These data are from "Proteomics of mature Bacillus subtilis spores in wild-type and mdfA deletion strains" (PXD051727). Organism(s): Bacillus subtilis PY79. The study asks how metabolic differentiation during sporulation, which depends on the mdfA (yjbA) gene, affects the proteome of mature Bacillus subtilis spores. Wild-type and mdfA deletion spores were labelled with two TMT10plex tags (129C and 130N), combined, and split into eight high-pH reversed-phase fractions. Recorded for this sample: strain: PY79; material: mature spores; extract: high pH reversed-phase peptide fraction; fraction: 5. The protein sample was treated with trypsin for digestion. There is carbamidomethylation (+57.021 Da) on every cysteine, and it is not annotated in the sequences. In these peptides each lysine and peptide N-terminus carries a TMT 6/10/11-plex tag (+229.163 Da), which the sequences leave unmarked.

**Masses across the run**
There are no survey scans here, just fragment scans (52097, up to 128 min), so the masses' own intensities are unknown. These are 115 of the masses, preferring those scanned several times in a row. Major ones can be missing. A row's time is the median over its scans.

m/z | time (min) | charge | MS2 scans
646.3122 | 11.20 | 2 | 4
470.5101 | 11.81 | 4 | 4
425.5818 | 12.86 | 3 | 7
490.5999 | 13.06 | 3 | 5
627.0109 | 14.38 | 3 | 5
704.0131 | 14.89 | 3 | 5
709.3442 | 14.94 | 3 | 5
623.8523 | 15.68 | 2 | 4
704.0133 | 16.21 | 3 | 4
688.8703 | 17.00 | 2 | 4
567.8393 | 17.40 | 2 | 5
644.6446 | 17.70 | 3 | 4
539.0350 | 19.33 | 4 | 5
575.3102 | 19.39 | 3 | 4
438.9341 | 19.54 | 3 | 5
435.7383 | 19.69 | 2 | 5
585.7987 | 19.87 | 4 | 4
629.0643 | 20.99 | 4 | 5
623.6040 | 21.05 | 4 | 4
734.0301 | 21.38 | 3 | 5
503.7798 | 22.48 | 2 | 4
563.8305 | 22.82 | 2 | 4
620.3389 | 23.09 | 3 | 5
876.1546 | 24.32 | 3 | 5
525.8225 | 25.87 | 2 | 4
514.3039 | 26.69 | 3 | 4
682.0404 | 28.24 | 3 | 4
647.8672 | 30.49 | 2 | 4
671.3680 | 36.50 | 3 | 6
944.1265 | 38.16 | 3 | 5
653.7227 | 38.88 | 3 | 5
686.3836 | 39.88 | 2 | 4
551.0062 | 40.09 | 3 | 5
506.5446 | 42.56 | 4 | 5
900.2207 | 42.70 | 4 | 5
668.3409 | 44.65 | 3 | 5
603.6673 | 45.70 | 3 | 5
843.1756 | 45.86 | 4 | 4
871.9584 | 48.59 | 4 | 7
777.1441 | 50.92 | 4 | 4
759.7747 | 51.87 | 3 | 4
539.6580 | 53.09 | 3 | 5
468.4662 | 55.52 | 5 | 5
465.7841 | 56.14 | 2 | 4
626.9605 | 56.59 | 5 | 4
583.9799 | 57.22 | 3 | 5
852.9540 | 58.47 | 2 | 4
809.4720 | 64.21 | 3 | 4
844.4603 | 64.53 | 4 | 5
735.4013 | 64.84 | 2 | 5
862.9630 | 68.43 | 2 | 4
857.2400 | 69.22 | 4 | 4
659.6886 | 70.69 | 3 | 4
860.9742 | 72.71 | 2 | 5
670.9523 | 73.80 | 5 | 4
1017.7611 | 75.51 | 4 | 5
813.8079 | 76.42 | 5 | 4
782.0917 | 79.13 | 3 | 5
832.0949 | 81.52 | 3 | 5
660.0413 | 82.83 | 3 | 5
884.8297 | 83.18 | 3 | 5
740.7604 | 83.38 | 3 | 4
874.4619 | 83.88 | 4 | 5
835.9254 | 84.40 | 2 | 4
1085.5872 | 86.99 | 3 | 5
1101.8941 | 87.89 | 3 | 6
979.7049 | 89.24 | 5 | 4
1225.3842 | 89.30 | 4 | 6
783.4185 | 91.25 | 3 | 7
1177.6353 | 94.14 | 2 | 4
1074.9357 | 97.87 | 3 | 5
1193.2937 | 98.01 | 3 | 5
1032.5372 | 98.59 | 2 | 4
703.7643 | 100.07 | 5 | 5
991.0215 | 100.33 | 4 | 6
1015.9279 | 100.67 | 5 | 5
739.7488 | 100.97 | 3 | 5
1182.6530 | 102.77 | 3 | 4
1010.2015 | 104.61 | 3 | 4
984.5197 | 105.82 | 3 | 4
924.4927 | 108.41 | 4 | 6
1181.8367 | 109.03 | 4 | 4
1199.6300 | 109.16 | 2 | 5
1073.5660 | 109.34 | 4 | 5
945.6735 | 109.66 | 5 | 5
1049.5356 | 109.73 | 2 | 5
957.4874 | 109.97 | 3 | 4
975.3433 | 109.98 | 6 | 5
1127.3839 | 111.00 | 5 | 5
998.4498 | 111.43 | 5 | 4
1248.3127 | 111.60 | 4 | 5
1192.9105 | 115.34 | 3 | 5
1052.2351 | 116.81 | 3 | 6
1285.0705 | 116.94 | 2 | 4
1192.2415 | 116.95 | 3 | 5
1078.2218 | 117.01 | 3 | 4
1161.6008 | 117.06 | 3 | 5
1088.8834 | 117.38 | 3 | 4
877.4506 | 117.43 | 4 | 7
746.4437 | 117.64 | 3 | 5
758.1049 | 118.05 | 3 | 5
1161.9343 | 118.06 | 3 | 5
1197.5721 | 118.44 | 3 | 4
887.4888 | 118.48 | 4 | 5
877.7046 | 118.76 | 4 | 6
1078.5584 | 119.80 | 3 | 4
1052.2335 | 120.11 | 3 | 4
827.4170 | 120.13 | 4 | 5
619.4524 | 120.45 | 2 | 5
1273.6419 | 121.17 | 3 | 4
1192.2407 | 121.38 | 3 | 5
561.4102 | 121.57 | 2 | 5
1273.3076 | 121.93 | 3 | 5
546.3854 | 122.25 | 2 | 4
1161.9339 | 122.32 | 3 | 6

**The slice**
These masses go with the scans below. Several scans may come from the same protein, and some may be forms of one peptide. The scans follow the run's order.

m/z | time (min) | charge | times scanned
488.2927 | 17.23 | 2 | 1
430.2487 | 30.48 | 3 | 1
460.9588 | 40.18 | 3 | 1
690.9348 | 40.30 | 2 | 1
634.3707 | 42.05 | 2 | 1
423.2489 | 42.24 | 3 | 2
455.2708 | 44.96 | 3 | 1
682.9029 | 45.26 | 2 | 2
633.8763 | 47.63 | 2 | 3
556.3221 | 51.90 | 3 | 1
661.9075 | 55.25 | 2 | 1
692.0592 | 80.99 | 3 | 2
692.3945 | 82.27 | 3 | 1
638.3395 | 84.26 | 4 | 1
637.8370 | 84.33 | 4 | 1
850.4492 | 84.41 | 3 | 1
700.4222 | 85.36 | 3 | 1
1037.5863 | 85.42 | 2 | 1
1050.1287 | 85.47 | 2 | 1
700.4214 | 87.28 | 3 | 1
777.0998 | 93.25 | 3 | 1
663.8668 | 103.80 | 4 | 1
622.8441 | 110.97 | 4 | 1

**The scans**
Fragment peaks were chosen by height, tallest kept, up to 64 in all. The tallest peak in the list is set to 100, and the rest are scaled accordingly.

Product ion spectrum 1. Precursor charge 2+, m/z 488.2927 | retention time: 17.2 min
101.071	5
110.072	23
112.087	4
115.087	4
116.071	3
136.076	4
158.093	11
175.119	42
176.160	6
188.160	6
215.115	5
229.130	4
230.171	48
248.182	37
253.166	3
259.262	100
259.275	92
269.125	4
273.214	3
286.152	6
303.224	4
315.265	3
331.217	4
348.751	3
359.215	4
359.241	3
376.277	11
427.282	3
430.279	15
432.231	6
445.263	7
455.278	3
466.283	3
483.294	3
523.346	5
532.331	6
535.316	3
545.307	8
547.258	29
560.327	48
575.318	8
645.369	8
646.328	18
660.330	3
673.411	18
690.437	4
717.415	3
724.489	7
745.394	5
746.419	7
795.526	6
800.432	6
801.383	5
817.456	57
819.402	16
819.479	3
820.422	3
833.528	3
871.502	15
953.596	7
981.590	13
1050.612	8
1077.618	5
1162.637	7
Match: TSAALQR 90%
From: DNA helicase IV (helD, O32215)
Peak identities:
101.071	5	Q immonium
110.072	23	?
112.087	4	R-NH3 immonium
115.087	4	?
116.071	3	?
136.076	4	?
158.093	11	y1-NH3
175.119	42	y1
176.160	6	?
188.160	6	?
215.115	5	?
229.130	4	?
230.171	48	tag ion
248.182	37	?
253.166	3	?
259.262	100	?
259.275	92	?
269.125	4	?
273.214	3	?
286.152	6	y2-NH3
303.224	4	a1
315.265	3	?
331.217	4	b1
348.751	3	?
359.215	4	?
359.241	3	?
376.277	11	?
427.282	3	?
430.279	15	?
432.231	6	?
445.263	7	?
455.278	3	?
466.283	3	?
483.294	3	?
523.346	5	?
532.331	6	a4
535.316	3	?
545.307	8	?
547.258	29	?
560.327	48	b4
575.318	8	?
645.369	8	y6
646.328	18	?
660.330	3	?
673.411	18	b5
690.437	4	?
717.415	3	?
724.489	7	?
745.394	5	?
746.419	7	?
795.526	6	?
800.432	6	?
801.383	5	?
817.456	57	?
819.402	16	?
819.479	3	?
820.422	3	?
833.528	3	?
871.502	15	?
953.596	7	?
981.590	13	?
1050.612	8	?
1077.618	5	?
1162.637	7	?
Probable co-eluting peptide: SDDVVGR (2+, m/z 488.77): 430.279 (y4), 432.231 (b2), 545.307 (y5), 547.258 (b3), 646.328 (b4), 660.330 (y6), 745.394 (b5)

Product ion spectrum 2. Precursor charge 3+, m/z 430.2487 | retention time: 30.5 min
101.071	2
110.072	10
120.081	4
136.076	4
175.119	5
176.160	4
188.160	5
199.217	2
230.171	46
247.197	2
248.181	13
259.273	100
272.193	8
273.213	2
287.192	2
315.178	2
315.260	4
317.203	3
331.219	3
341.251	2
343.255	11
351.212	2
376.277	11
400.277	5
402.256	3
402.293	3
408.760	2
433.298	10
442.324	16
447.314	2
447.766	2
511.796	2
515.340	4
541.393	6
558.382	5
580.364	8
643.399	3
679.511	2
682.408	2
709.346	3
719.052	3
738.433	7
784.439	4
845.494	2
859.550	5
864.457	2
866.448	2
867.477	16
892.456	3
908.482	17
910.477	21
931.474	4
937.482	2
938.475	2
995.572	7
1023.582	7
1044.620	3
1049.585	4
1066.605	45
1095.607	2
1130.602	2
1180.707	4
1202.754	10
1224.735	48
Match: no confident match

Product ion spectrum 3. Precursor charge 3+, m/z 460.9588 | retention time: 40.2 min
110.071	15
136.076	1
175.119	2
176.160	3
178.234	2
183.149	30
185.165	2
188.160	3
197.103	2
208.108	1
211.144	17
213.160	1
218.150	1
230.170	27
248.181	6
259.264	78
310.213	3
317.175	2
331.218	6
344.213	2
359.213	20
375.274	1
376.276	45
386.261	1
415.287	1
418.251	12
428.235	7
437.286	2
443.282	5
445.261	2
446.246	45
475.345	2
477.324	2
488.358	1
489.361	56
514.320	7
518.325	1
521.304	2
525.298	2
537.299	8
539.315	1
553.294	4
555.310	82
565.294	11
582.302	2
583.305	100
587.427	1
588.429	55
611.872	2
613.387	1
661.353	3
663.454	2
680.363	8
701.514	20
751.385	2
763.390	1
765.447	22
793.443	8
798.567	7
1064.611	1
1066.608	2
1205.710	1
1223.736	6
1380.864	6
Match: ESHPLVLK 99%
From: Putative phosphoesterase YjcG (yjcG, O31629)
Peak identities:
110.071	15	H immonium
136.076	1	?
175.119	2	?
176.160	3	?
178.234	2	?
183.149	30	int. PL-CO
185.165	2	int. LV-CO
188.160	3	?
197.103	2	?
208.108	1	?
211.144	17	int. PL
213.160	1	int. LV
218.150	1	?
230.170	27	tag ion
248.181	6	?
259.264	78	?
310.213	3	int. PLV
317.175	2	?
331.218	6	a1
344.213	2	?
359.213	20	b1
375.274	1	?
376.276	45	y1
386.261	1	?
415.287	1	?
418.251	12	a2
428.235	7	b2-H2O
437.286	2	?
443.282	5	?
445.261	2	?
446.246	45	b2
475.345	2	?
477.324	2	?
488.358	1	?
489.361	56	y2
514.320	7	?
518.325	1	?
521.304	2	?
525.298	2	?
537.299	8	?
539.315	1	?
553.294	4	?
555.310	82	a3
565.294	11	b3-H2O
582.302	2	?
583.305	100	b3
587.427	1	?
588.429	55	y3
611.872	2	?
613.387	1	?
661.353	3	?
663.454	2	?
680.363	8	b4
701.514	20	y4
751.385	2	?
763.390	1	?
765.447	22	a5
793.443	8	b5
798.567	7	y5
1064.611	1	?
1066.608	2	?
1205.710	1	?
1223.736	6	?
1380.864	6	parent

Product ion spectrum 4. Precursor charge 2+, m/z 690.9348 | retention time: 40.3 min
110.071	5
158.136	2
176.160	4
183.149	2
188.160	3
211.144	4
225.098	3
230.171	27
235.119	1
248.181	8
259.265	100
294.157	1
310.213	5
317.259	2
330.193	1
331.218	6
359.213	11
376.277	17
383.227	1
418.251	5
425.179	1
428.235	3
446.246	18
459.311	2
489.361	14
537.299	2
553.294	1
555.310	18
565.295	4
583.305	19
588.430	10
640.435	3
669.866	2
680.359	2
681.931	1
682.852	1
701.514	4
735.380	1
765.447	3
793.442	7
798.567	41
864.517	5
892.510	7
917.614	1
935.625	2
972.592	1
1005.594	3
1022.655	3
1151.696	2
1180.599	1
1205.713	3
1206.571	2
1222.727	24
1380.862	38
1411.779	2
The same neutral mass as scan 3, in a different charge state and at about the same time. The peaks in common include that scan's b3, b4, b5, y1, y2, y3, y4 and y5.
Match: ESHPLVLK 99%
From: Putative phosphoesterase YjcG (yjcG, O31629)
Peak identities:
110.071	5	H immonium
158.136	2	?
176.160	4	?
183.149	2	int. PL-CO
188.160	3	?
211.144	4	int. PL
225.098	3	int. SH
230.171	27	tag ion
235.119	1	int. HP
248.181	8	?
259.265	100	?
294.157	1	?
310.213	5	int. PLV
317.259	2	?
330.193	1	?
331.218	6	a1
359.213	11	b1
376.277	17	y1
383.227	1	?
418.251	5	a2
425.179	1	?
428.235	3	b2-H2O
446.246	18	b2
459.311	2	?
489.361	14	y2
537.299	2	?
553.294	1	?
555.310	18	a3
565.295	4	b3-H2O
583.305	19	b3
588.430	10	y3
640.435	3	?
669.866	2	?
680.359	2	b4
681.931	1	parent-H2O(2+)
682.852	1	?
701.514	4	y4
735.380	1	?
765.447	3	a5
793.442	7	b5
798.567	41	y5
864.517	5	a6
892.510	7	b6
917.614	1	?
935.625	2	y6
972.592	1	?
1005.594	3	b7
1022.655	3	y7
1151.696	2	?
1180.599	1	?
1205.713	3	?
1206.571	2	?
1222.727	24	?
1380.862	38	parent
1411.779	2	?

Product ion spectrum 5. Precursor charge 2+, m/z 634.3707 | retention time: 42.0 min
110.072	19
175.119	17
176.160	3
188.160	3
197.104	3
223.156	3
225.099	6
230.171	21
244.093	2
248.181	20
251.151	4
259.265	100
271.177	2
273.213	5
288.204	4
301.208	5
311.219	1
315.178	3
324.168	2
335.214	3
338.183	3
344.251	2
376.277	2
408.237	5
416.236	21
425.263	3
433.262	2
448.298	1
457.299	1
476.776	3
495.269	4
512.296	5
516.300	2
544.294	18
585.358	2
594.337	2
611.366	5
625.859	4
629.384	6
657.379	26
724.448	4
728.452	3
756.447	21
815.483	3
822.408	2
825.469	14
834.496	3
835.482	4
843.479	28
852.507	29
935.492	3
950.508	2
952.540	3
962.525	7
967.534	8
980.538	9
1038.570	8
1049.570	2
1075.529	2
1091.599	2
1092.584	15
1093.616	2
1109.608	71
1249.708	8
Match: ADQLVSHLR 99%
From: Putative phosphoesterase YjcG (yjcG, O31629)
Peak identities:
110.072	19	H immonium
175.119	17	y1
176.160	3	?
188.160	3	?
197.104	3	int. SH-CO
223.156	3	int. HL-CO
225.099	6	int. SH
230.171	21	tag ion
244.093	2	int. DQ
248.181	20	?
251.151	4	int. HL
259.265	100	?
271.177	2	y2-NH3
273.213	5	a1
288.204	4	y2
301.208	5	b1
311.219	1	?
315.178	3	?
324.168	2	int. VSH
335.214	3	?
338.183	3	int. SHL
344.251	2	?
376.277	2	?
408.237	5	y3-NH3
416.236	21	b2
425.263	3	y3
433.262	2	?
448.298	1	?
457.299	1	?
476.776	3	?
495.269	4	y4-NH3
512.296	5	y4
516.300	2	a3
544.294	18	b3
585.358	2	?
594.337	2	y5-NH3
611.366	5	y5
625.859	4	parent-NH3(2+)
629.384	6	a4
657.379	26	b4
724.448	4	y6
728.452	3	a5
756.447	21	b5
815.483	3	a6
822.408	2	?
825.469	14	b6-H2O
834.496	3	y7-H2O
835.482	4	y7-NH3
843.479	28	b6
852.507	29	y7
935.492	3	?
950.508	2	y8-NH3
952.540	3	a7
962.525	7	b7-H2O
967.534	8	y8
980.538	9	b7
1038.570	8	?
1049.570	2	?
1075.529	2	?
1091.599	2	?
1092.584	15	?
1093.616	2	b8
1109.608	71	?
1249.708	8	?

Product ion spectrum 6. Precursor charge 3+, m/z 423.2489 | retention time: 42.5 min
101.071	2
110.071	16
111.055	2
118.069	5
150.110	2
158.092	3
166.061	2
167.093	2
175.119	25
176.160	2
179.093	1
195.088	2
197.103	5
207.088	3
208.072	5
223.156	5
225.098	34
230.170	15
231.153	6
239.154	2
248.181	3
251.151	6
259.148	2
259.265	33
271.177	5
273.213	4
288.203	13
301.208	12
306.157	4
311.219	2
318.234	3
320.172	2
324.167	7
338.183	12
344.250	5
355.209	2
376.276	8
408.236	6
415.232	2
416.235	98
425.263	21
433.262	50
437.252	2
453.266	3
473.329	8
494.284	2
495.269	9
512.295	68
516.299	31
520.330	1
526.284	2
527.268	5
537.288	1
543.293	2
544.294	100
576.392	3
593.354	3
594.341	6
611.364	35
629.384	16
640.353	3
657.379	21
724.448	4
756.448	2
The same neutral mass as scan 5, in a different charge state and at about the same time. Shared peaks include that scan's b4, b5, y1, y2, y3, y4, y5 and y6.
Match: ADQLVSHLR 99%
From: Putative phosphoesterase YjcG (yjcG, O31629)
Peak identities:
101.071	2	Q immonium
110.071	16	H immonium
111.055	2	?
118.069	5	?
150.110	2	?
158.092	3	y1-NH3
166.061	2	?
167.093	2	?
175.119	25	y1
176.160	2	?
179.093	1	?
195.088	2	?
197.103	5	int. SH-CO
207.088	3	int. SH-H2O
208.072	5	?
223.156	5	int. HL-CO
225.098	34	int. SH
230.170	15	tag ion
231.153	6	?
239.154	2	?
248.181	3	?
251.151	6	int. HL
259.148	2	?
259.265	33	?
271.177	5	y2-NH3
273.213	4	a1
288.203	13	y2
301.208	12	b1
306.157	4	int. VSH-H2O
311.219	2	?
318.234	3	?
320.172	2	int. SHL-H2O
324.167	7	int. VSH
338.183	12	int. SHL
344.250	5	?
355.209	2	?
376.276	8	?
408.236	6	y3-NH3
415.232	2	?
416.235	98	b2
425.263	21	y3
433.262	50	?
437.252	2	int. LVSH
453.266	3	?
473.329	8	?
494.284	2	y4-H2O
495.269	9	y4-NH3
512.295	68	y4
516.299	31	a3
520.330	1	?
526.284	2	b3-H2O
527.268	5	b3-NH3
537.288	1	?
543.293	2	?
544.294	100	b3
576.392	3	?
593.354	3	y5-H2O
594.341	6	y5-NH3
611.364	35	y5
629.384	16	a4
640.353	3	b4-NH3
657.379	21	b4
724.448	4	y6
756.448	2	b5

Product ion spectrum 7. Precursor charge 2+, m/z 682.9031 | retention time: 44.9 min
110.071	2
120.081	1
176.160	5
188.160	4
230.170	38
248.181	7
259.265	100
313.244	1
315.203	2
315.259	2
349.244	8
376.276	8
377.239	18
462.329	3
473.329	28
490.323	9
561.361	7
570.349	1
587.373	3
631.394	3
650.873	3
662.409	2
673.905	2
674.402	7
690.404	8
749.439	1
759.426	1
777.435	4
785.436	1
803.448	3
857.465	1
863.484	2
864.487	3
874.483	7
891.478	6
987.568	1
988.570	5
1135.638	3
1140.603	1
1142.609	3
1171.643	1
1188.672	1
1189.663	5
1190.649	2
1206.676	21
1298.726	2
Match: FIAESNPK picked at isotope +1 99%
From: Sporulation protein YkvU (ykvU, O31686)
Peak identities:
110.071	2	?
120.081	1	F immonium
176.160	5	?
188.160	4	?
230.170	38	tag ion
248.181	7	?
259.265	100	?
313.244	1	?
315.203	2	?
315.259	2	?
349.244	8	a1
376.276	8	y1
377.239	18	b1
462.329	3	a2
473.329	28	y2
490.323	9	b2
561.361	7	b3
570.349	1	y3-NH3
587.373	3	y3
631.394	3	?
650.873	3	?
662.409	2	a4
673.905	2	?
674.402	7	y4
690.404	8	b4
749.439	1	a5
759.426	1	b5-H2O
777.435	4	b5
785.436	1	y5-H2O
803.448	3	y5
857.465	1	y6-NH3
863.484	2	a6
864.487	3	a6 iso1
874.483	7	y6
891.478	6	b6
987.568	1	y7
988.570	5	y7 iso1
1135.638	3	?
1140.603	1	?
1142.609	3	?
1171.643	1	?
1188.672	1	?
1189.663	5	?
1190.649	2	?
1206.676	21	?
1298.726	2	?

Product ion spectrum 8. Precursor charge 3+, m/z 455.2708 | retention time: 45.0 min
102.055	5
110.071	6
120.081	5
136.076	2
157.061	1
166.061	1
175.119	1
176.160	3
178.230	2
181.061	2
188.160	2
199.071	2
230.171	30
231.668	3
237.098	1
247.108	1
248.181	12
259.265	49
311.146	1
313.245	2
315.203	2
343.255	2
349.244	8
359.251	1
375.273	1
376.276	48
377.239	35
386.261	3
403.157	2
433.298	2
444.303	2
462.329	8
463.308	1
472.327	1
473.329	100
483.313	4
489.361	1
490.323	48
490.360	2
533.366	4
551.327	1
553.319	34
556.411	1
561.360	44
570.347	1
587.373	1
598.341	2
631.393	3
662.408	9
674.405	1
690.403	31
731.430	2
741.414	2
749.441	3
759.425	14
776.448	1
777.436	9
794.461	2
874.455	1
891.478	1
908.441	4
Match: FIAESNPK 99%
From: Sporulation protein YkvU (ykvU, O31686)
Peak identities:
102.055	5	E immonium
110.071	6	?
120.081	5	F immonium
136.076	2	?
157.061	1	?
166.061	1	?
175.119	1	?
176.160	3	?
178.230	2	?
181.061	2	?
188.160	2	?
199.071	2	?
230.171	30	tag ion
231.668	3	?
237.098	1	?
247.108	1	?
248.181	12	?
259.265	49	?
311.146	1	?
313.245	2	?
315.203	2	?
343.255	2	?
349.244	8	a1
359.251	1	y1-NH3
375.273	1	?
376.276	48	y1
377.239	35	b1
386.261	3	?
403.157	2	?
433.298	2	?
444.303	2	?
462.329	8	a2
463.308	1	?
472.327	1	?
473.329	100	y2
483.313	4	?
489.361	1	?
490.323	48	b2
490.360	2	?
533.366	4	a3
551.327	1	?
553.319	34	?
556.411	1	?
561.360	44	b3
570.347	1	y3-NH3
587.373	1	y3
598.341	2	?
631.393	3	?
662.408	9	a4
674.405	1	y4
690.403	31	b4
731.430	2	?
741.414	2	?
749.441	3	a5
759.425	14	b5-H2O
776.448	1	?
777.436	9	b5
794.461	2	?
874.455	1	b6-NH3
891.478	1	b6
908.441	4	?

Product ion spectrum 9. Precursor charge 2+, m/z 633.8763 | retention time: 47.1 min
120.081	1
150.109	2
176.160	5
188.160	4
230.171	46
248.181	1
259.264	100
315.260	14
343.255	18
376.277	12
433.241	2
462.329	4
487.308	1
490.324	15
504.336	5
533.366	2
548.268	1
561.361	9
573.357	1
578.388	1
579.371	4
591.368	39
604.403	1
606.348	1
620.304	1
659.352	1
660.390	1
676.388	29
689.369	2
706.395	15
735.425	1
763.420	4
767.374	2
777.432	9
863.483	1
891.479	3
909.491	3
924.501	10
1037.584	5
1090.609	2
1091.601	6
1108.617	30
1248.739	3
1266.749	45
Match: unidentified

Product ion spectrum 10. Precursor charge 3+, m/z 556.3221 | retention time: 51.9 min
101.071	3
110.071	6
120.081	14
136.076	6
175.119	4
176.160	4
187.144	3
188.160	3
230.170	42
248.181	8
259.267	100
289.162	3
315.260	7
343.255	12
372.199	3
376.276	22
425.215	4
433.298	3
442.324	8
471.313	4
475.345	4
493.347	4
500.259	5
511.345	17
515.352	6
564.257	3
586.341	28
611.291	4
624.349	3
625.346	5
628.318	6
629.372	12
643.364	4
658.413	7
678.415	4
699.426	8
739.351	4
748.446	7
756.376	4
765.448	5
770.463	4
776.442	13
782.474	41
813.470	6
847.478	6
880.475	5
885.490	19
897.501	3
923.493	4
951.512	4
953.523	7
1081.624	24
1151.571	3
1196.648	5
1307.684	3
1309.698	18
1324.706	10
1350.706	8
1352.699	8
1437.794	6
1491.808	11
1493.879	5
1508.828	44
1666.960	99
Match: LQDLAN(deam)SYRK 99%
From: Putative phosphoesterase YjcG (yjcG, O31629)
Peak identities:
101.071	3	Q immonium
110.071	6	?
120.081	14	?
136.076	6	Y immonium
175.119	4	?
176.160	4	?
187.144	3	?
188.160	3	?
230.170	42	tag ion
248.181	8	?
259.267	100	?
289.162	3	?
315.260	7	a1
343.255	12	b1
372.199	3	?
376.276	22	y1
425.215	4	?
433.298	3	?
442.324	8	?
471.313	4	b2
475.345	4	?
493.347	4	?
500.259	5	?
511.345	17	?
515.352	6	y2-NH3
564.257	3	?
586.341	28	b3
611.291	4	?
624.349	3	?
625.346	5	?
628.318	6	?
629.372	12	?
643.364	4	?
658.413	7	?
678.415	4	y3-NH3
699.426	8	b4
739.351	4	?
748.446	7	?
756.376	4	?
765.448	5	y4-NH3
770.463	4	b5
776.442	13	?
782.474	41	y4
813.470	6	?
847.478	6	?
880.475	5	y5-NH3
885.490	19	b6
897.501	3	y5
923.493	4	?
951.512	4	y6-NH3
953.523	7	?
1081.624	24	y7
1151.571	3	?
1196.648	5	y8
1307.684	3	y9-NH3
1309.698	18	?
1324.706	10	y9
1350.706	8	?
1352.699	8	?
1437.794	6	?
1491.808	11	?
1493.879	5	?
1508.828	44	?
1666.960	99	parent

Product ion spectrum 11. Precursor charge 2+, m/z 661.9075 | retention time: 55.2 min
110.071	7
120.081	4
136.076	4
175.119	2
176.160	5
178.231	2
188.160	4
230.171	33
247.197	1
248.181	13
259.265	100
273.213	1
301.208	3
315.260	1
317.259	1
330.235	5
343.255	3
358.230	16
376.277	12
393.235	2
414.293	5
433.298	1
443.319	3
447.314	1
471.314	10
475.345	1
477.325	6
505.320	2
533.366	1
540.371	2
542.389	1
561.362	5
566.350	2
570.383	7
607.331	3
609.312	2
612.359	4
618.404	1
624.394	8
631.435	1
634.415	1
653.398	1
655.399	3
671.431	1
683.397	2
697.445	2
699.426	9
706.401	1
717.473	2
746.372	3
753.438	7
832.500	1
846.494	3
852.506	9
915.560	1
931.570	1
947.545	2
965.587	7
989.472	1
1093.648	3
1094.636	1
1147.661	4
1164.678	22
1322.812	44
Match: QIVEFTK 99%
From: DNA helicase IV (helD, O32215)
Peak identities:
110.071	7	?
120.081	4	F immonium
136.076	4	?
175.119	2	?
176.160	5	?
178.231	2	?
188.160	4	?
230.171	33	tag ion
247.197	1	?
248.181	13	?
259.265	100	?
273.213	1	?
301.208	3	?
315.260	1	?
317.259	1	?
330.235	5	a1
343.255	3	?
358.230	16	b1
376.277	12	y1
393.235	2	?
414.293	5	?
433.298	1	?
443.319	3	a2
447.314	1	?
471.314	10	b2
475.345	1	?
477.325	6	y2
505.320	2	?
533.366	1	?
540.371	2	?
542.389	1	a3
561.362	5	?
566.350	2	?
570.383	7	b3
607.331	3	?
609.312	2	?
612.359	4	?
618.404	1	?
624.394	8	y3
631.435	1	?
634.415	1	?
653.398	1	parent-NH3(2+)
655.399	3	?
671.431	1	a4
683.397	2	?
697.445	2	?
699.426	9	b4
706.401	1	?
717.473	2	?
746.372	3	?
753.438	7	y4
832.500	1	?
846.494	3	b5
852.506	9	y5
915.560	1	?
931.570	1	?
947.545	2	b6
965.587	7	y6
989.472	1	?
1093.648	3	?
1094.636	1	?
1147.661	4	?
1164.678	22	?
1322.812	44	parent

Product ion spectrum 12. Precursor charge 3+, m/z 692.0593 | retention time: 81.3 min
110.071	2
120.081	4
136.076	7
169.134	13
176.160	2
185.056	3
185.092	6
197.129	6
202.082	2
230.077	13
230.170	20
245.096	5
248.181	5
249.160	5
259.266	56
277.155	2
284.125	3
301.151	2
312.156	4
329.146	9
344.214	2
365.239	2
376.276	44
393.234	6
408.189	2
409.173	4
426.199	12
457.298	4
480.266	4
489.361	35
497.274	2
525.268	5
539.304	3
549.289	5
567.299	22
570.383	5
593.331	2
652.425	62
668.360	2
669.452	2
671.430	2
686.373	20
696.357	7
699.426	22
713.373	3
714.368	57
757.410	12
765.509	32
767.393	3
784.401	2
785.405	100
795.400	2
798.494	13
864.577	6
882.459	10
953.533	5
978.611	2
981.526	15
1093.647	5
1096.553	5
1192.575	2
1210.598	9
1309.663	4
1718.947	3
Match: YSSFAPVN(deam)NVIYIK 98%
From: Putative phosphoesterase YjcG (yjcG, O31629)
Peak identities:
110.071	2	?
120.081	4	F immonium
136.076	7	Y immonium
169.134	13	int. PV-CO
176.160	2	?
185.056	3	?
185.092	6	?
197.129	6	int. PV
202.082	2	int. N(deam)N-CO
230.077	13	int. N(deam)N
230.170	20	tag ion
245.096	5	?
248.181	5	?
249.160	5	int. IY-CO
259.266	56	?
277.155	2	int. IY
284.125	3	?
301.151	2	?
312.156	4	int. PVN(deam)
329.146	9	int. VN(deam)N
344.214	2	?
365.239	2	a1
376.276	44	y1
393.234	6	b1
408.189	2	?
409.173	4	?
426.199	12	int. PVN(deam)N
457.298	4	?
480.266	4	b2
489.361	35	y2
497.274	2	?
525.268	5	int. PVN(deam)NV
539.304	3	a3
549.289	5	b3-H2O
567.299	22	b3
570.383	5	?
593.331	2	?
652.425	62	y3
668.360	2	?
669.452	2	?
671.430	2	?
686.373	20	a4
696.357	7	b4-H2O
699.426	22	?
713.373	3	?
714.368	57	b4
757.410	12	a5
765.509	32	y4
767.393	3	b5-H2O
784.401	2	?
785.405	100	b5
795.400	2	?
798.494	13	?
864.577	6	y5
882.459	10	b6
953.533	5	a7
978.611	2	y6
981.526	15	b7
1093.647	5	y7
1096.553	5	b8
1192.575	2	?
1210.598	9	b9
1309.663	4	b10
1718.947	3	?

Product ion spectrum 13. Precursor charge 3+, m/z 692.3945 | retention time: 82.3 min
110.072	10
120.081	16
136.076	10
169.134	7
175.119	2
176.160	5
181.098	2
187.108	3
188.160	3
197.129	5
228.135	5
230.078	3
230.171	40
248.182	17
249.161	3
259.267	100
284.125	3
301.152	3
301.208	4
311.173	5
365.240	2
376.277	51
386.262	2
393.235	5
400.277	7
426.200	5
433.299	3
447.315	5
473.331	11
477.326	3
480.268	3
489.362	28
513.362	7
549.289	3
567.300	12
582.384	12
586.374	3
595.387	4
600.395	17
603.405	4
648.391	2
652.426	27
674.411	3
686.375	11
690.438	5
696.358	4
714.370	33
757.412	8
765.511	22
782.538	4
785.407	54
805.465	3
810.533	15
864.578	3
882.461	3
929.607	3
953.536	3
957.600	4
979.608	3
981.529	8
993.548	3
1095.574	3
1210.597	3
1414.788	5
Match: YSSFAPVNN(deam)VIYIK picked at isotope +1 90%
From: Putative phosphoesterase YjcG (yjcG, O31629)
Peak identities:
110.072	10	?
120.081	16	F immonium
136.076	10	Y immonium
169.134	7	int. PV-CO
175.119	2	?
176.160	5	?
181.098	2	?
187.108	3	?
188.160	3	?
197.129	5	int. PV
228.135	5	?
230.078	3	int. NN(deam)
230.171	40	tag ion
248.182	17	?
249.161	3	?
259.267	100	?
284.125	3	?
301.152	3	?
301.208	4	?
311.173	5	int. PVN
365.240	2	a1
376.277	51	y1
386.262	2	?
393.235	5	b1
400.277	7	?
426.200	5	int. PVNN(deam)
433.299	3	?
447.315	5	?
473.331	11	?
477.326	3	?
480.268	3	b2
489.362	28	y2
513.362	7	?
549.289	3	b3-H2O
567.300	12	b3
582.384	12	?
586.374	3	?
595.387	4	?
600.395	17	?
603.405	4	?
648.391	2	?
652.426	27	y3
674.411	3	?
686.375	11	a4
690.438	5	?
696.358	4	b4-H2O
714.370	33	b4
757.412	8	a5
765.511	22	y4
782.538	4	?
785.407	54	b5
805.465	3	?
810.533	15	?
864.578	3	y5
882.461	3	b6
929.607	3	?
953.536	3	a7
957.600	4	?
979.608	3	y6
981.529	8	b7
993.548	3	?
1095.574	3	b8
1210.597	3	b9
1414.788	5	?

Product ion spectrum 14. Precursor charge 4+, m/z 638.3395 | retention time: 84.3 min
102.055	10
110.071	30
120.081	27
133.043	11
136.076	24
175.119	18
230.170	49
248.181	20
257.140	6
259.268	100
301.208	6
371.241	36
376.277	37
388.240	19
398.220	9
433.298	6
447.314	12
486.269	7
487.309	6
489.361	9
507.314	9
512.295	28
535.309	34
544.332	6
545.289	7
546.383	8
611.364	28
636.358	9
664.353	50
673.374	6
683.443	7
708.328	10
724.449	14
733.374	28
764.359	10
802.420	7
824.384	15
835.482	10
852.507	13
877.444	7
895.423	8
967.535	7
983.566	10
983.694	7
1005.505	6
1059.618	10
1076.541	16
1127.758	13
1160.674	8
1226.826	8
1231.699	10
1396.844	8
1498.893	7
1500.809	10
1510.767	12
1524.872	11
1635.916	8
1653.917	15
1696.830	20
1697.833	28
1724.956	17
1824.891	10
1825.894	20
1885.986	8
Match: ASFECAEEKADQLVSHLR picked at isotope +2 99%
From: Putative phosphoesterase YjcG (yjcG, O31629)
Peak identities:
102.055	10	E immonium
110.071	30	H immonium
120.081	27	F immonium
133.043	11	C(cam) immonium
136.076	24	?
175.119	18	y1
230.170	49	tag ion
248.181	20	?
257.140	6	?
259.268	100	?
301.208	6	b1
371.241	36	?
376.277	37	?
388.240	19	b2
398.220	9	?
433.298	6	?
447.314	12	?
486.269	7	?
487.309	6	?
489.361	9	?
507.314	9	a3
512.295	28	y4
535.309	34	b3
544.332	6	int. KAD
545.289	7	?
546.383	8	?
611.364	28	y5
636.358	9	a4
664.353	50	b4
673.374	6	int. EKAD
683.443	7	?
708.328	10	?
724.449	14	y6
733.374	28	?
764.359	10	?
802.420	7	?
824.384	15	b5
835.482	10	y7-NH3
852.507	13	y7
877.444	7	?
895.423	8	b6
967.535	7	y8
983.566	10	?
983.694	7	?
1005.505	6	?
1059.618	10	?
1076.541	16	?
1127.758	13	?
1160.674	8	?
1226.826	8	?
1231.699	10	?
1396.844	8	?
1498.893	7	?
1500.809	10	?
1510.767	12	b9
1524.872	11	y11
1635.916	8	y12-H2O
1653.917	15	y12
1696.830	20	b11
1697.833	28	b11 iso1
1724.956	17	y13
1824.891	10	b12
1825.894	20	b12 iso1
1885.986	8	?

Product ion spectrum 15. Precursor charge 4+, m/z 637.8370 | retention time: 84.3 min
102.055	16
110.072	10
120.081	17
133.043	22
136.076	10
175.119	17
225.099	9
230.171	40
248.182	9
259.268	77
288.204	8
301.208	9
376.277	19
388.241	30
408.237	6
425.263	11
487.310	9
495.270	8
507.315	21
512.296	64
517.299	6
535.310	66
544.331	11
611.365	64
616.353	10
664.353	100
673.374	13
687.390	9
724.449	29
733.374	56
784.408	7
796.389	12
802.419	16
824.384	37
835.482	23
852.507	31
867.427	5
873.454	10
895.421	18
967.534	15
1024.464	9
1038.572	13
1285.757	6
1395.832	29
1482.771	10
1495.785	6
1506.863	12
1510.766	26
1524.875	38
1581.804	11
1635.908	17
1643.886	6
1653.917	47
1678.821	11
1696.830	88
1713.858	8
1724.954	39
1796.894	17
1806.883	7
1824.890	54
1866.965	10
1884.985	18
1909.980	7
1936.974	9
Against scan 5, this peptide measures about 1280.59 Da heavier. Shared peaks include scan 5's y1, y2, y3, y4, y5, y6, y7 and y8. Shifted by that mass: scan 5's b2 to 1696.830 (b11 here), b3 to 1824.890 (b12 here).
Match: ASFECAEEKADQLVSHLR 99%
From: Putative phosphoesterase YjcG (yjcG, O31629)
Peak identities:
102.055	16	E immonium
110.072	10	H immonium
120.081	17	F immonium
133.043	22	C(cam) immonium
136.076	10	?
175.119	17	y1
225.099	9	int. SH
230.171	40	tag ion
248.182	9	?
259.268	77	?
288.204	8	y2
301.208	9	b1
376.277	19	?
388.241	30	b2
408.237	6	y3-NH3
425.263	11	y3
487.310	9	int. EK
495.270	8	y4-NH3
507.315	21	a3
512.296	64	y4
517.299	6	b3-H2O
535.310	66	b3
544.331	11	int. KAD
611.365	64	y5
616.353	10	int. EEK
664.353	100	b4
673.374	13	int. EKAD
687.390	9	int. AEEK
724.449	29	y6
733.374	56	?
784.408	7	?
796.389	12	a5
802.419	16	?
824.384	37	b5
835.482	23	y7-NH3
852.507	31	y7
867.427	5	a6
873.454	10	?
895.421	18	b6
967.534	15	y8
1024.464	9	b7
1038.572	13	y9
1285.757	6	?
1395.832	29	y10
1482.771	10	a9
1495.785	6	?
1506.863	12	y11-H2O
1510.766	26	b9
1524.875	38	y11
1581.804	11	b10
1635.908	17	y12-H2O
1643.886	6	?
1653.917	47	y12
1678.821	11	b11-H2O
1696.830	88	b11
1713.858	8	?
1724.954	39	y13
1796.894	17	a12
1806.883	7	b12-H2O
1824.890	54	b12
1866.965	10	y14-H2O
1884.985	18	y14
1909.980	7	?
1936.974	9	?

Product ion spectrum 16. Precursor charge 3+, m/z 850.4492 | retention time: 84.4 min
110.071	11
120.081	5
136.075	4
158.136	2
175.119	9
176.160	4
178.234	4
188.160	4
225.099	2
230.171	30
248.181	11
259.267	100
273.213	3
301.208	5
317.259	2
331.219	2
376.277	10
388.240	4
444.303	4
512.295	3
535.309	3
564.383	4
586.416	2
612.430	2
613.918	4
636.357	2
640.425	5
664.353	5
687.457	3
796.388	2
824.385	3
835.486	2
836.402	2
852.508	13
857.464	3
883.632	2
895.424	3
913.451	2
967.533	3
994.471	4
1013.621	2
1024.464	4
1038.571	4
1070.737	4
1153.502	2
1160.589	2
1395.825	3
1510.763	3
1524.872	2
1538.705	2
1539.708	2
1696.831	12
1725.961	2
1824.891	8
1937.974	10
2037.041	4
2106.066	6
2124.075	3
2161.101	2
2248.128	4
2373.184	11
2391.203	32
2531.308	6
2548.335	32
Match: ASFECAEEKADQLVSHLR picked at isotope +1 99%
From: Putative phosphoesterase YjcG (yjcG, O31629)
Peak identities:
110.071	11	H immonium
120.081	5	F immonium
136.075	4	?
158.136	2	?
175.119	9	y1
176.160	4	?
178.234	4	?
188.160	4	?
225.099	2	?
230.171	30	tag ion
248.181	11	?
259.267	100	?
273.213	3	a1
301.208	5	b1
317.259	2	?
331.219	2	?
376.277	10	?
388.240	4	b2
444.303	4	?
512.295	3	y4
535.309	3	b3
564.383	4	?
586.416	2	?
612.430	2	?
613.918	4	?
636.357	2	a4
640.425	5	?
664.353	5	b4
687.457	3	?
796.388	2	a5
824.385	3	b5
835.486	2	y7-NH3
836.402	2	?
852.508	13	y7
857.464	3	?
883.632	2	?
895.424	3	b6
913.451	2	?
967.533	3	y8
994.471	4	?
1013.621	2	?
1024.464	4	b7
1038.571	4	y9
1070.737	4	?
1153.502	2	b8
1160.589	2	?
1395.825	3	y10
1510.763	3	b9
1524.872	2	y11
1538.705	2	?
1539.708	2	?
1696.831	12	b11
1725.961	2	?
1824.891	8	b12
1937.974	10	b13
2037.041	4	b14
2106.066	6	b15-H2O
2124.075	3	b15
2161.101	2	y16
2248.128	4	y17
2373.184	11	?
2391.203	32	?
2531.308	6	?
2548.335	32	parent

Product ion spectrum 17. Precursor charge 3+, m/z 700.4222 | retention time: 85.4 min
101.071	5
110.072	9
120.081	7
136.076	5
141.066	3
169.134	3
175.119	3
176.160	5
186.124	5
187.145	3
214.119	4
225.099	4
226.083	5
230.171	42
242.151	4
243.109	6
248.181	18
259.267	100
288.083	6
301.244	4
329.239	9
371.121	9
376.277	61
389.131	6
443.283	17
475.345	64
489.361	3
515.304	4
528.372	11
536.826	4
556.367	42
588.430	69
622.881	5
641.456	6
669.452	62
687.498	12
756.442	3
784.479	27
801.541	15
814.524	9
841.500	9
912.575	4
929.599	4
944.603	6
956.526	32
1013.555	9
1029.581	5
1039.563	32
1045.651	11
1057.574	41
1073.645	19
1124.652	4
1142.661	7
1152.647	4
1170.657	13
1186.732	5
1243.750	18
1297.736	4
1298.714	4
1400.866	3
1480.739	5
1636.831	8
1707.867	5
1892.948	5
Match: VNLIN(deam)GDTLQNVIVK 99%
From: Protein CgeC (cgeC, P42091)
Peak identities:
101.071	5	Q immonium
110.072	9	?
120.081	7	?
136.076	5	?
141.066	3	?
169.134	3	?
175.119	3	?
176.160	5	?
186.124	5	int. NV-CO
187.145	3	?
214.119	4	int. NV
225.099	4	?
226.083	5	?
230.171	42	tag ion
242.151	4	int. LQ
243.109	6	int. QN
248.181	18	?
259.267	100	?
288.083	6	int. N(deam)GD
301.244	4	a1
329.239	9	b1
371.121	9	?
376.277	61	y1
389.131	6	int. N(deam)GDT
443.283	17	b2
475.345	64	y2
489.361	3	?
515.304	4	y12(3+)
528.372	11	a3
536.826	4	?
556.367	42	b3
588.430	69	y3
622.881	5	?
641.456	6	a4
669.452	62	b4
687.498	12	y4
756.442	3	?
784.479	27	b5
801.541	15	y5
814.524	9	?
841.500	9	b6
912.575	4	y6-NH3
929.599	4	y6
944.603	6	?
956.526	32	b7
1013.555	9	?
1029.581	5	a8
1039.563	32	b8-H2O
1045.651	11	?
1057.574	41	b8
1073.645	19	?
1124.652	4	?
1142.661	7	a9
1152.647	4	b9-H2O
1170.657	13	b9
1186.732	5	?
1243.750	18	?
1297.736	4	?
1298.714	4	b10
1400.866	3	?
1480.739	5	?
1636.831	8	?
1707.867	5	?
1892.948	5	?

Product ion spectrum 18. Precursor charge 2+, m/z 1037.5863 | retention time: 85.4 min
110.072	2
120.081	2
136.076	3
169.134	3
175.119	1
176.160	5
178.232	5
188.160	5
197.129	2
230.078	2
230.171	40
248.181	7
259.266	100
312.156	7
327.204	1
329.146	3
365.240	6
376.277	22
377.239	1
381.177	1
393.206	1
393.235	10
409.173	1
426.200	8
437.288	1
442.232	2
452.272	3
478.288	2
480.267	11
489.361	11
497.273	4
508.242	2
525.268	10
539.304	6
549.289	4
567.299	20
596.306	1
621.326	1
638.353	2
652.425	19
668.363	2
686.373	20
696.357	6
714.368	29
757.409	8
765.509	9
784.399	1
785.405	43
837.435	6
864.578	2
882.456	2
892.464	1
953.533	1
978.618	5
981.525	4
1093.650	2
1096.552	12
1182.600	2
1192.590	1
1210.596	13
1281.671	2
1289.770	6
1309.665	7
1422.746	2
Same neutral mass as scan 12, in a different charge state, but 4 min later. Recurring here: scan 12's b10, y1, y2, y3, y4, y5, y6 and y7.
Match: YSSFAPVN(deam)NVIYIK 99%
From: Putative phosphoesterase YjcG (yjcG, O31629)
Peak identities:
110.072	2	?
120.081	2	F immonium
136.076	3	Y immonium
169.134	3	int. PV-CO
175.119	1	?
176.160	5	?
178.232	5	?
188.160	5	?
197.129	2	int. PV
230.078	2	int. N(deam)N
230.171	40	tag ion
248.181	7	?
259.266	100	?
312.156	7	int. PVN(deam)
327.204	1	int. NVI
329.146	3	int. VN(deam)N
365.240	6	a1
376.277	22	y1
377.239	1	?
381.177	1	?
393.206	1	?
393.235	10	b1
409.173	1	?
426.200	8	int. PVN(deam)N
437.288	1	?
442.232	2	int. N(deam)NVI
452.272	3	a2
478.288	2	?
480.267	11	b2
489.361	11	y2
497.273	4	?
508.242	2	?
525.268	10	int. PVN(deam)NV
539.304	6	a3
549.289	4	b3-H2O
567.299	20	b3
596.306	1	?
621.326	1	?
638.353	2	int. PVN(deam)NVI
652.425	19	y3
668.363	2	?
686.373	20	a4
696.357	6	b4-H2O
714.368	29	b4
757.409	8	a5
765.509	9	y4
784.399	1	?
785.405	43	b5
837.435	6	?
864.578	2	y5
882.456	2	b6
892.464	1	?
953.533	1	a7
978.618	5	y6
981.525	4	b7
1093.650	2	y7
1096.552	12	b8
1182.600	2	a9
1192.590	1	b9-H2O
1210.596	13	b9
1281.671	2	a10
1289.770	6	y9
1309.665	7	b10
1422.746	2	b11

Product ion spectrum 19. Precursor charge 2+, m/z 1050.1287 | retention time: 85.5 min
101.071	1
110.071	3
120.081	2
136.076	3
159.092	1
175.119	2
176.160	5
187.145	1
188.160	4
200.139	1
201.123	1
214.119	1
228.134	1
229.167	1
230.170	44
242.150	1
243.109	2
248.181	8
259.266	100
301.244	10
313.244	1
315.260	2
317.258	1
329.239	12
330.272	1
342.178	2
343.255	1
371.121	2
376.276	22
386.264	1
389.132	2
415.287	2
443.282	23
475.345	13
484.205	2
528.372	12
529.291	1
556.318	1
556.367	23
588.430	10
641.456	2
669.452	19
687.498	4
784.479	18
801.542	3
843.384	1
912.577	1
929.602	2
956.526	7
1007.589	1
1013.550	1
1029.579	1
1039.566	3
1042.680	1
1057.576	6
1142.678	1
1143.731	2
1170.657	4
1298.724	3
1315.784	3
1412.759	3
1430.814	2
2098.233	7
The same neutral mass as scan 17, in a different charge state and at about the same time. Recurring here: scan 17's b9, b10, y1, y2, y3, y4, y5 and y6.
Match: VNLIN(deam)GDTLQNVIVK 99%
From: Protein CgeC (cgeC, P42091)
Peak identities:
101.071	1	Q immonium
110.071	3	?
120.081	2	?
136.076	3	?
159.092	1	?
175.119	2	?
176.160	5	?
187.145	1	?
188.160	4	?
200.139	1	int. NL-CO
201.123	1	?
214.119	1	int. NV
228.134	1	int. NL
229.167	1	?
230.170	44	tag ion
242.150	1	int. LQ
243.109	2	int. QN
248.181	8	?
259.266	100	?
301.244	10	a1
313.244	1	?
315.260	2	?
317.258	1	?
329.239	12	b1
330.272	1	?
342.178	2	int. QNV
343.255	1	?
371.121	2	?
376.276	22	y1
386.264	1	?
389.132	2	int. N(deam)GDT
415.287	2	a2
443.282	23	b2
475.345	13	y2
484.205	2	?
528.372	12	a3
529.291	1	?
556.318	1	?
556.367	23	b3
588.430	10	y3
641.456	2	a4
669.452	19	b4
687.498	4	y4
784.479	18	b5
801.542	3	y5
843.384	1	?
912.577	1	y6-NH3
929.602	2	y6
956.526	7	b7
1007.589	1	?
1013.550	1	?
1029.579	1	a8
1039.566	3	b8-H2O
1042.680	1	y7
1057.576	6	b8
1142.678	1	?
1143.731	2	y8
1170.657	4	b9
1298.724	3	b10
1315.784	3	y10
1412.759	3	b11
1430.814	2	y11
2098.233	7	?

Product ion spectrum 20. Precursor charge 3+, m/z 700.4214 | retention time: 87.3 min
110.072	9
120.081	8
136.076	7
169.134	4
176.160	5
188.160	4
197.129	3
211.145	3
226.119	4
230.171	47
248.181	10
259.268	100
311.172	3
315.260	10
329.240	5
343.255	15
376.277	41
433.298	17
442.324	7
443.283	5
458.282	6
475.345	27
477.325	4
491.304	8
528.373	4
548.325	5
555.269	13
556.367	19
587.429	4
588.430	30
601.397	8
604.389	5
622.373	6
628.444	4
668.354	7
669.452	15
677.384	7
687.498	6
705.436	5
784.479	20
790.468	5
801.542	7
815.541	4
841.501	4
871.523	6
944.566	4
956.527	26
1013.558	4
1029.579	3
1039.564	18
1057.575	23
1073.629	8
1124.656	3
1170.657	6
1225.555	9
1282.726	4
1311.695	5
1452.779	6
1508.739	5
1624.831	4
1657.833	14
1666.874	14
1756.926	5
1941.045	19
The same neutral mass as scan 19, in a different charge state, but 2 min later. The peaks in common include scan 19's b7, b8, b9, y1, y2, y3, y4 and y5.
Match: VNLIN(deam)GDTLQNVIVK 99%
From: Protein CgeC (cgeC, P42091)
Peak identities:
110.072	9	?
120.081	8	?
136.076	7	?
169.134	4	?
176.160	5	?
188.160	4	?
197.129	3	?
211.145	3	?
226.119	4	?
230.171	47	tag ion
248.181	10	?
259.268	100	?
311.172	3	?
315.260	10	?
329.240	5	b1
343.255	15	?
376.277	41	y1
433.298	17	?
442.324	7	?
443.283	5	b2
458.282	6	?
475.345	27	y2
477.325	4	?
491.304	8	?
528.373	4	a3
548.325	5	?
555.269	13	?
556.367	19	b3
587.429	4	?
588.430	30	y3
601.397	8	?
604.389	5	?
622.373	6	?
628.444	4	?
668.354	7	?
669.452	15	b4
677.384	7	?
687.498	6	y4
705.436	5	?
784.479	20	b5
790.468	5	?
801.542	7	y5
815.541	4	?
841.501	4	b6
871.523	6	?
944.566	4	?
956.527	26	b7
1013.558	4	?
1029.579	3	a8
1039.564	18	b8-H2O
1057.575	23	b8
1073.629	8	?
1124.656	3	?
1170.657	6	b9
1225.555	9	?
1282.726	4	?
1311.695	5	?
1452.779	6	?
1508.739	5	?
1624.831	4	?
1657.833	14	?
1666.874	14	?
1756.926	5	?
1941.045	19	?

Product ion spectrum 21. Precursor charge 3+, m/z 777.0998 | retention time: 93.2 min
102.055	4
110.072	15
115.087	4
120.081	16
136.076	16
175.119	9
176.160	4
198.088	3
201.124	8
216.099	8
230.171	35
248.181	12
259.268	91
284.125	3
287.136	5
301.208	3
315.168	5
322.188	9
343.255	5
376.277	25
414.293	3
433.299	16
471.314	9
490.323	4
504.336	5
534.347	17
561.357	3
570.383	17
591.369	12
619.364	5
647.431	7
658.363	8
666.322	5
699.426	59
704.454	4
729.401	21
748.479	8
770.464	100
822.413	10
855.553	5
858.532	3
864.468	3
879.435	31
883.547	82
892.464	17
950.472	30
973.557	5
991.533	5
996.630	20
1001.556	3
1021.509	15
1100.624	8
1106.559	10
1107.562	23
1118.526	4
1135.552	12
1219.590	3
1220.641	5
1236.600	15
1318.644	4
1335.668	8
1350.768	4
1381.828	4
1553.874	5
Match: LGEEAYVDLNTFTLTGK 90%
From: Phosphatidylglycerol lysyltransferase (mprF, C0H3X7)
Peak identities:
102.055	4	E immonium
110.072	15	?
115.087	4	?
120.081	16	F immonium
136.076	16	Y immonium
175.119	9	?
176.160	4	?
198.088	3	?
201.124	8	?
216.099	8	?
230.171	35	tag ion
248.181	12	?
259.268	91	?
284.125	3	?
287.136	5	?
301.208	3	?
315.168	5	?
322.188	9	?
343.255	5	b1
376.277	25	y1
414.293	3	?
433.299	16	y2
471.314	9	?
490.323	4	?
504.336	5	?
534.347	17	y3
561.357	3	?
570.383	17	?
591.369	12	?
619.364	5	?
647.431	7	y4
658.363	8	b4
666.322	5	?
699.426	59	?
704.454	4	?
729.401	21	b5
748.479	8	y5
770.464	100	?
822.413	10	?
855.553	5	?
858.532	3	?
864.468	3	a6
879.435	31	?
883.547	82	?
892.464	17	b6
950.472	30	?
973.557	5	?
991.533	5	b7
996.630	20	?
1001.556	3	?
1021.509	15	?
1100.624	8	?
1106.559	10	b8
1107.562	23	?
1118.526	4	?
1135.552	12	?
1219.590	3	?
1220.641	5	?
1236.600	15	?
1318.644	4	?
1335.668	8	?
1350.768	4	?
1381.828	4	?
1553.874	5	?
Probable co-eluting peptide: ALGVEALIVTNAAGGVNTEFR (3+, m/z 777.77): 175.119 (y1), 322.188 (y2), 414.293 (b2), 471.314 (b3), 570.383 (b4), 666.322 (y5), 699.426 (b5), 770.464 (b6), 822.413 (y7), 879.435 (y8), 883.547 (b7), 950.472 (y9), 996.630 (b8), 1021.509 (y10), 1135.552 (y11), 1236.600 (y12), 1335.668 (y13), 1381.828 (b12)

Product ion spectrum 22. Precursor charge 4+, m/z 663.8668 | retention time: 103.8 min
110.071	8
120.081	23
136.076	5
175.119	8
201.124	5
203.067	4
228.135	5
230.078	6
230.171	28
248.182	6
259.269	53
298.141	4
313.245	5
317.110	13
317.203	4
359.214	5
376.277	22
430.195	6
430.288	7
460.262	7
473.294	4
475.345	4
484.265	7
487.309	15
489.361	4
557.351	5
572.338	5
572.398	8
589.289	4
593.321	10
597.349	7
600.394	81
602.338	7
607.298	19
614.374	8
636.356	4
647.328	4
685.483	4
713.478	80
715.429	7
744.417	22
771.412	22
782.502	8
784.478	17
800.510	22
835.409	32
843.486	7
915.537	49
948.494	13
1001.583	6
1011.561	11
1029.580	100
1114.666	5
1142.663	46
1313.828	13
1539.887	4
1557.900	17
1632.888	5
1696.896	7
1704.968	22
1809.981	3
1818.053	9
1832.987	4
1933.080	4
Match: ETM(ox)LDLFEDKLVFLATHR 99%
From: Glutathione/L-cysteine transport system ATP-binding/permease protein CydC (cydC, P94366)
Peak identities:
110.071	8	H immonium
120.081	23	F immonium
136.076	5	?
175.119	8	y1
201.124	5	?
203.067	4	?
228.135	5	?
230.078	6	?
230.171	28	tag ion
248.182	6	?
259.269	53	?
298.141	4	?
313.245	5	?
317.110	13	?
317.203	4	?
359.214	5	b1
376.277	22	?
430.195	6	?
430.288	7	?
460.262	7	b2
473.294	4	?
475.345	4	?
484.265	7	y4
487.309	15	?
489.361	4	?
557.351	5	?
572.338	5	?
572.398	8	?
589.289	4	b3-H2O
593.321	10	?
597.349	7	y5
600.394	81	?
602.338	7	int. EDK
607.298	19	b3
614.374	8	?
636.356	4	?
647.328	4	?
685.483	4	?
713.478	80	?
715.429	7	?
744.417	22	y6
771.412	22	b5-CH4SO
782.502	8	?
784.478	17	?
800.510	22	?
835.409	32	b5
843.486	7	y7
915.537	49	?
948.494	13	b6
1001.583	6	?
1011.561	11	?
1029.580	100	?
1114.666	5	?
1142.663	46	?
1313.828	13	y9
1539.887	4	y11-H2O
1557.900	17	y11
1632.888	5	b10-CH4SO
1696.896	7	b10
1704.968	22	y12
1809.981	3	b11
1818.053	9	y13
1832.987	4	?
1933.080	4	y14

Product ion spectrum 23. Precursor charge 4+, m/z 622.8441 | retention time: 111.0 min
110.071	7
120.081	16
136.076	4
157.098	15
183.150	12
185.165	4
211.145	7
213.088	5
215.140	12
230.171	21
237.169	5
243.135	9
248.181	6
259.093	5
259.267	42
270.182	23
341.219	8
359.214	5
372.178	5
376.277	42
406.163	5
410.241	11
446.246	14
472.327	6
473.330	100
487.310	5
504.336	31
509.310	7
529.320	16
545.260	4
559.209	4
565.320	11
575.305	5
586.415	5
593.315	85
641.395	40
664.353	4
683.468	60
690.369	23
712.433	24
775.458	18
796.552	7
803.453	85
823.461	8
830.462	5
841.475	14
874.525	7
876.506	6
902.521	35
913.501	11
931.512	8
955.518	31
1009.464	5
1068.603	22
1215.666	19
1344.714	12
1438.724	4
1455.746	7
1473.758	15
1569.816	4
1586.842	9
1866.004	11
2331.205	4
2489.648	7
Match: ESFPLVLEEFLNEAHQK 99%
From: Phosphatidylglycerol lysyltransferase (mprF, C0H3X7)
Peak identities:
110.071	7	H immonium
120.081	16	F immonium
136.076	4	?
157.098	15	?
183.150	12	int. PL-CO
185.165	4	?
211.145	7	int. PL
213.088	5	?
215.140	12	int. LE-CO
230.171	21	tag ion
237.169	5	?
243.135	9	int. LE
248.181	6	?
259.093	5	int. EE
259.267	42	?
270.182	23	?
341.219	8	?
359.214	5	b1
372.178	5	int. LEE
376.277	42	y1
406.163	5	int. EEF
410.241	11	?
446.246	14	b2
472.327	6	?
473.330	100	?
487.310	5	y2-NH3
504.336	31	y2
509.310	7	?
529.320	16	?
545.260	4	?
559.209	4	?
565.320	11	a3
575.305	5	b3-H2O
586.415	5	?
593.315	85	b3
641.395	40	y3
664.353	4	y9-NH3(2+)
683.468	60	?
690.369	23	b4
712.433	24	y4
775.458	18	a5
796.552	7	?
803.453	85	b5
823.461	8	y5-H2O
830.462	5	?
841.475	14	y5
874.525	7	a6
876.506	6	?
902.521	35	b6
913.501	11	?
931.512	8	?
955.518	31	y6
1009.464	5	?
1068.603	22	y7
1215.666	19	y8
1344.714	12	y9
1438.724	4	?
1455.746	7	y10-H2O
1473.758	15	y10
1569.816	4	y11-NH3
1586.842	9	y11
1866.004	11	?
2331.205	4	?
2489.648	7	?

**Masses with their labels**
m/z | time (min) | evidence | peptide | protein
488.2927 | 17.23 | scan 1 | TSAALQR | helD
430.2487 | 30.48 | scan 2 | unassigned | -
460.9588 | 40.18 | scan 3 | ESHPLVLK | yjcG
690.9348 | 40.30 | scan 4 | ESHPLVLK | yjcG
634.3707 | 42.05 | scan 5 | ADQLVSHLR | yjcG
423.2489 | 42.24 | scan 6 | ADQLVSHLR | yjcG
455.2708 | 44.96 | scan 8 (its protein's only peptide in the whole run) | FIAESNPK | ykvU (rests on one peptide)
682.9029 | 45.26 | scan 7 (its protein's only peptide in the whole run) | FIAESNPK picked at isotope +1 | ykvU (rests on one peptide)
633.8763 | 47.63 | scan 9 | unassigned | -
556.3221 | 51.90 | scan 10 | LQDLAN(deam)SYRK | yjcG
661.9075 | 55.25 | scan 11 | QIVEFTK | helD
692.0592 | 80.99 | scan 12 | YSSFAPVN(deam)NVIYIK | yjcG
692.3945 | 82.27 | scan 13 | YSSFAPVNN(deam)VIYIK picked at isotope +1 | yjcG
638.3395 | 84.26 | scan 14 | ASFECAEEKADQLVSHLR picked at isotope +2 | yjcG
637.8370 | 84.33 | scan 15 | ASFECAEEKADQLVSHLR | yjcG
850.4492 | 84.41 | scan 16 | ASFECAEEKADQLVSHLR picked at isotope +1 | yjcG
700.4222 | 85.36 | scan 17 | VNLIN(deam)GDTLQNVIVK | cgeC
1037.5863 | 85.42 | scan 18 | YSSFAPVN(deam)NVIYIK | yjcG
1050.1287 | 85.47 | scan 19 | VNLIN(deam)GDTLQNVIVK | cgeC
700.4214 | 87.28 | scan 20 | VNLIN(deam)GDTLQNVIVK | cgeC
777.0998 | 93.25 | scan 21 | LGEEAYVDLNTFTLTGK | mprF
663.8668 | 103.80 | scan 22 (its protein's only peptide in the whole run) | ETM(ox)LDLFEDKLVFLATHR | cydC (rests on one peptide)
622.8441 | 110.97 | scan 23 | ESFPLVLEEFLNEAHQK | mprF

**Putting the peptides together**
- Scans 1 and 11: 2 peptides of DNA helicase IV (helD, O32215). These scans cover residues 240-246 and 612-618 of its 774 residues.
- Scans 3, 4, 5, 6, 10, 12, 13, 14, 15, 16 and 18: 5 peptides of Putative phosphoesterase YjcG (yjcG, O31629). These scans cover residues 13-22, 39-56, 61-68 and 72-85 of its 171 residues.
- Scans 21 and 23: 2 peptides of Phosphatidylglycerol lysyltransferase (mprF, C0H3X7). These scans cover residues 590-606 and 633-649 of its 856 residues.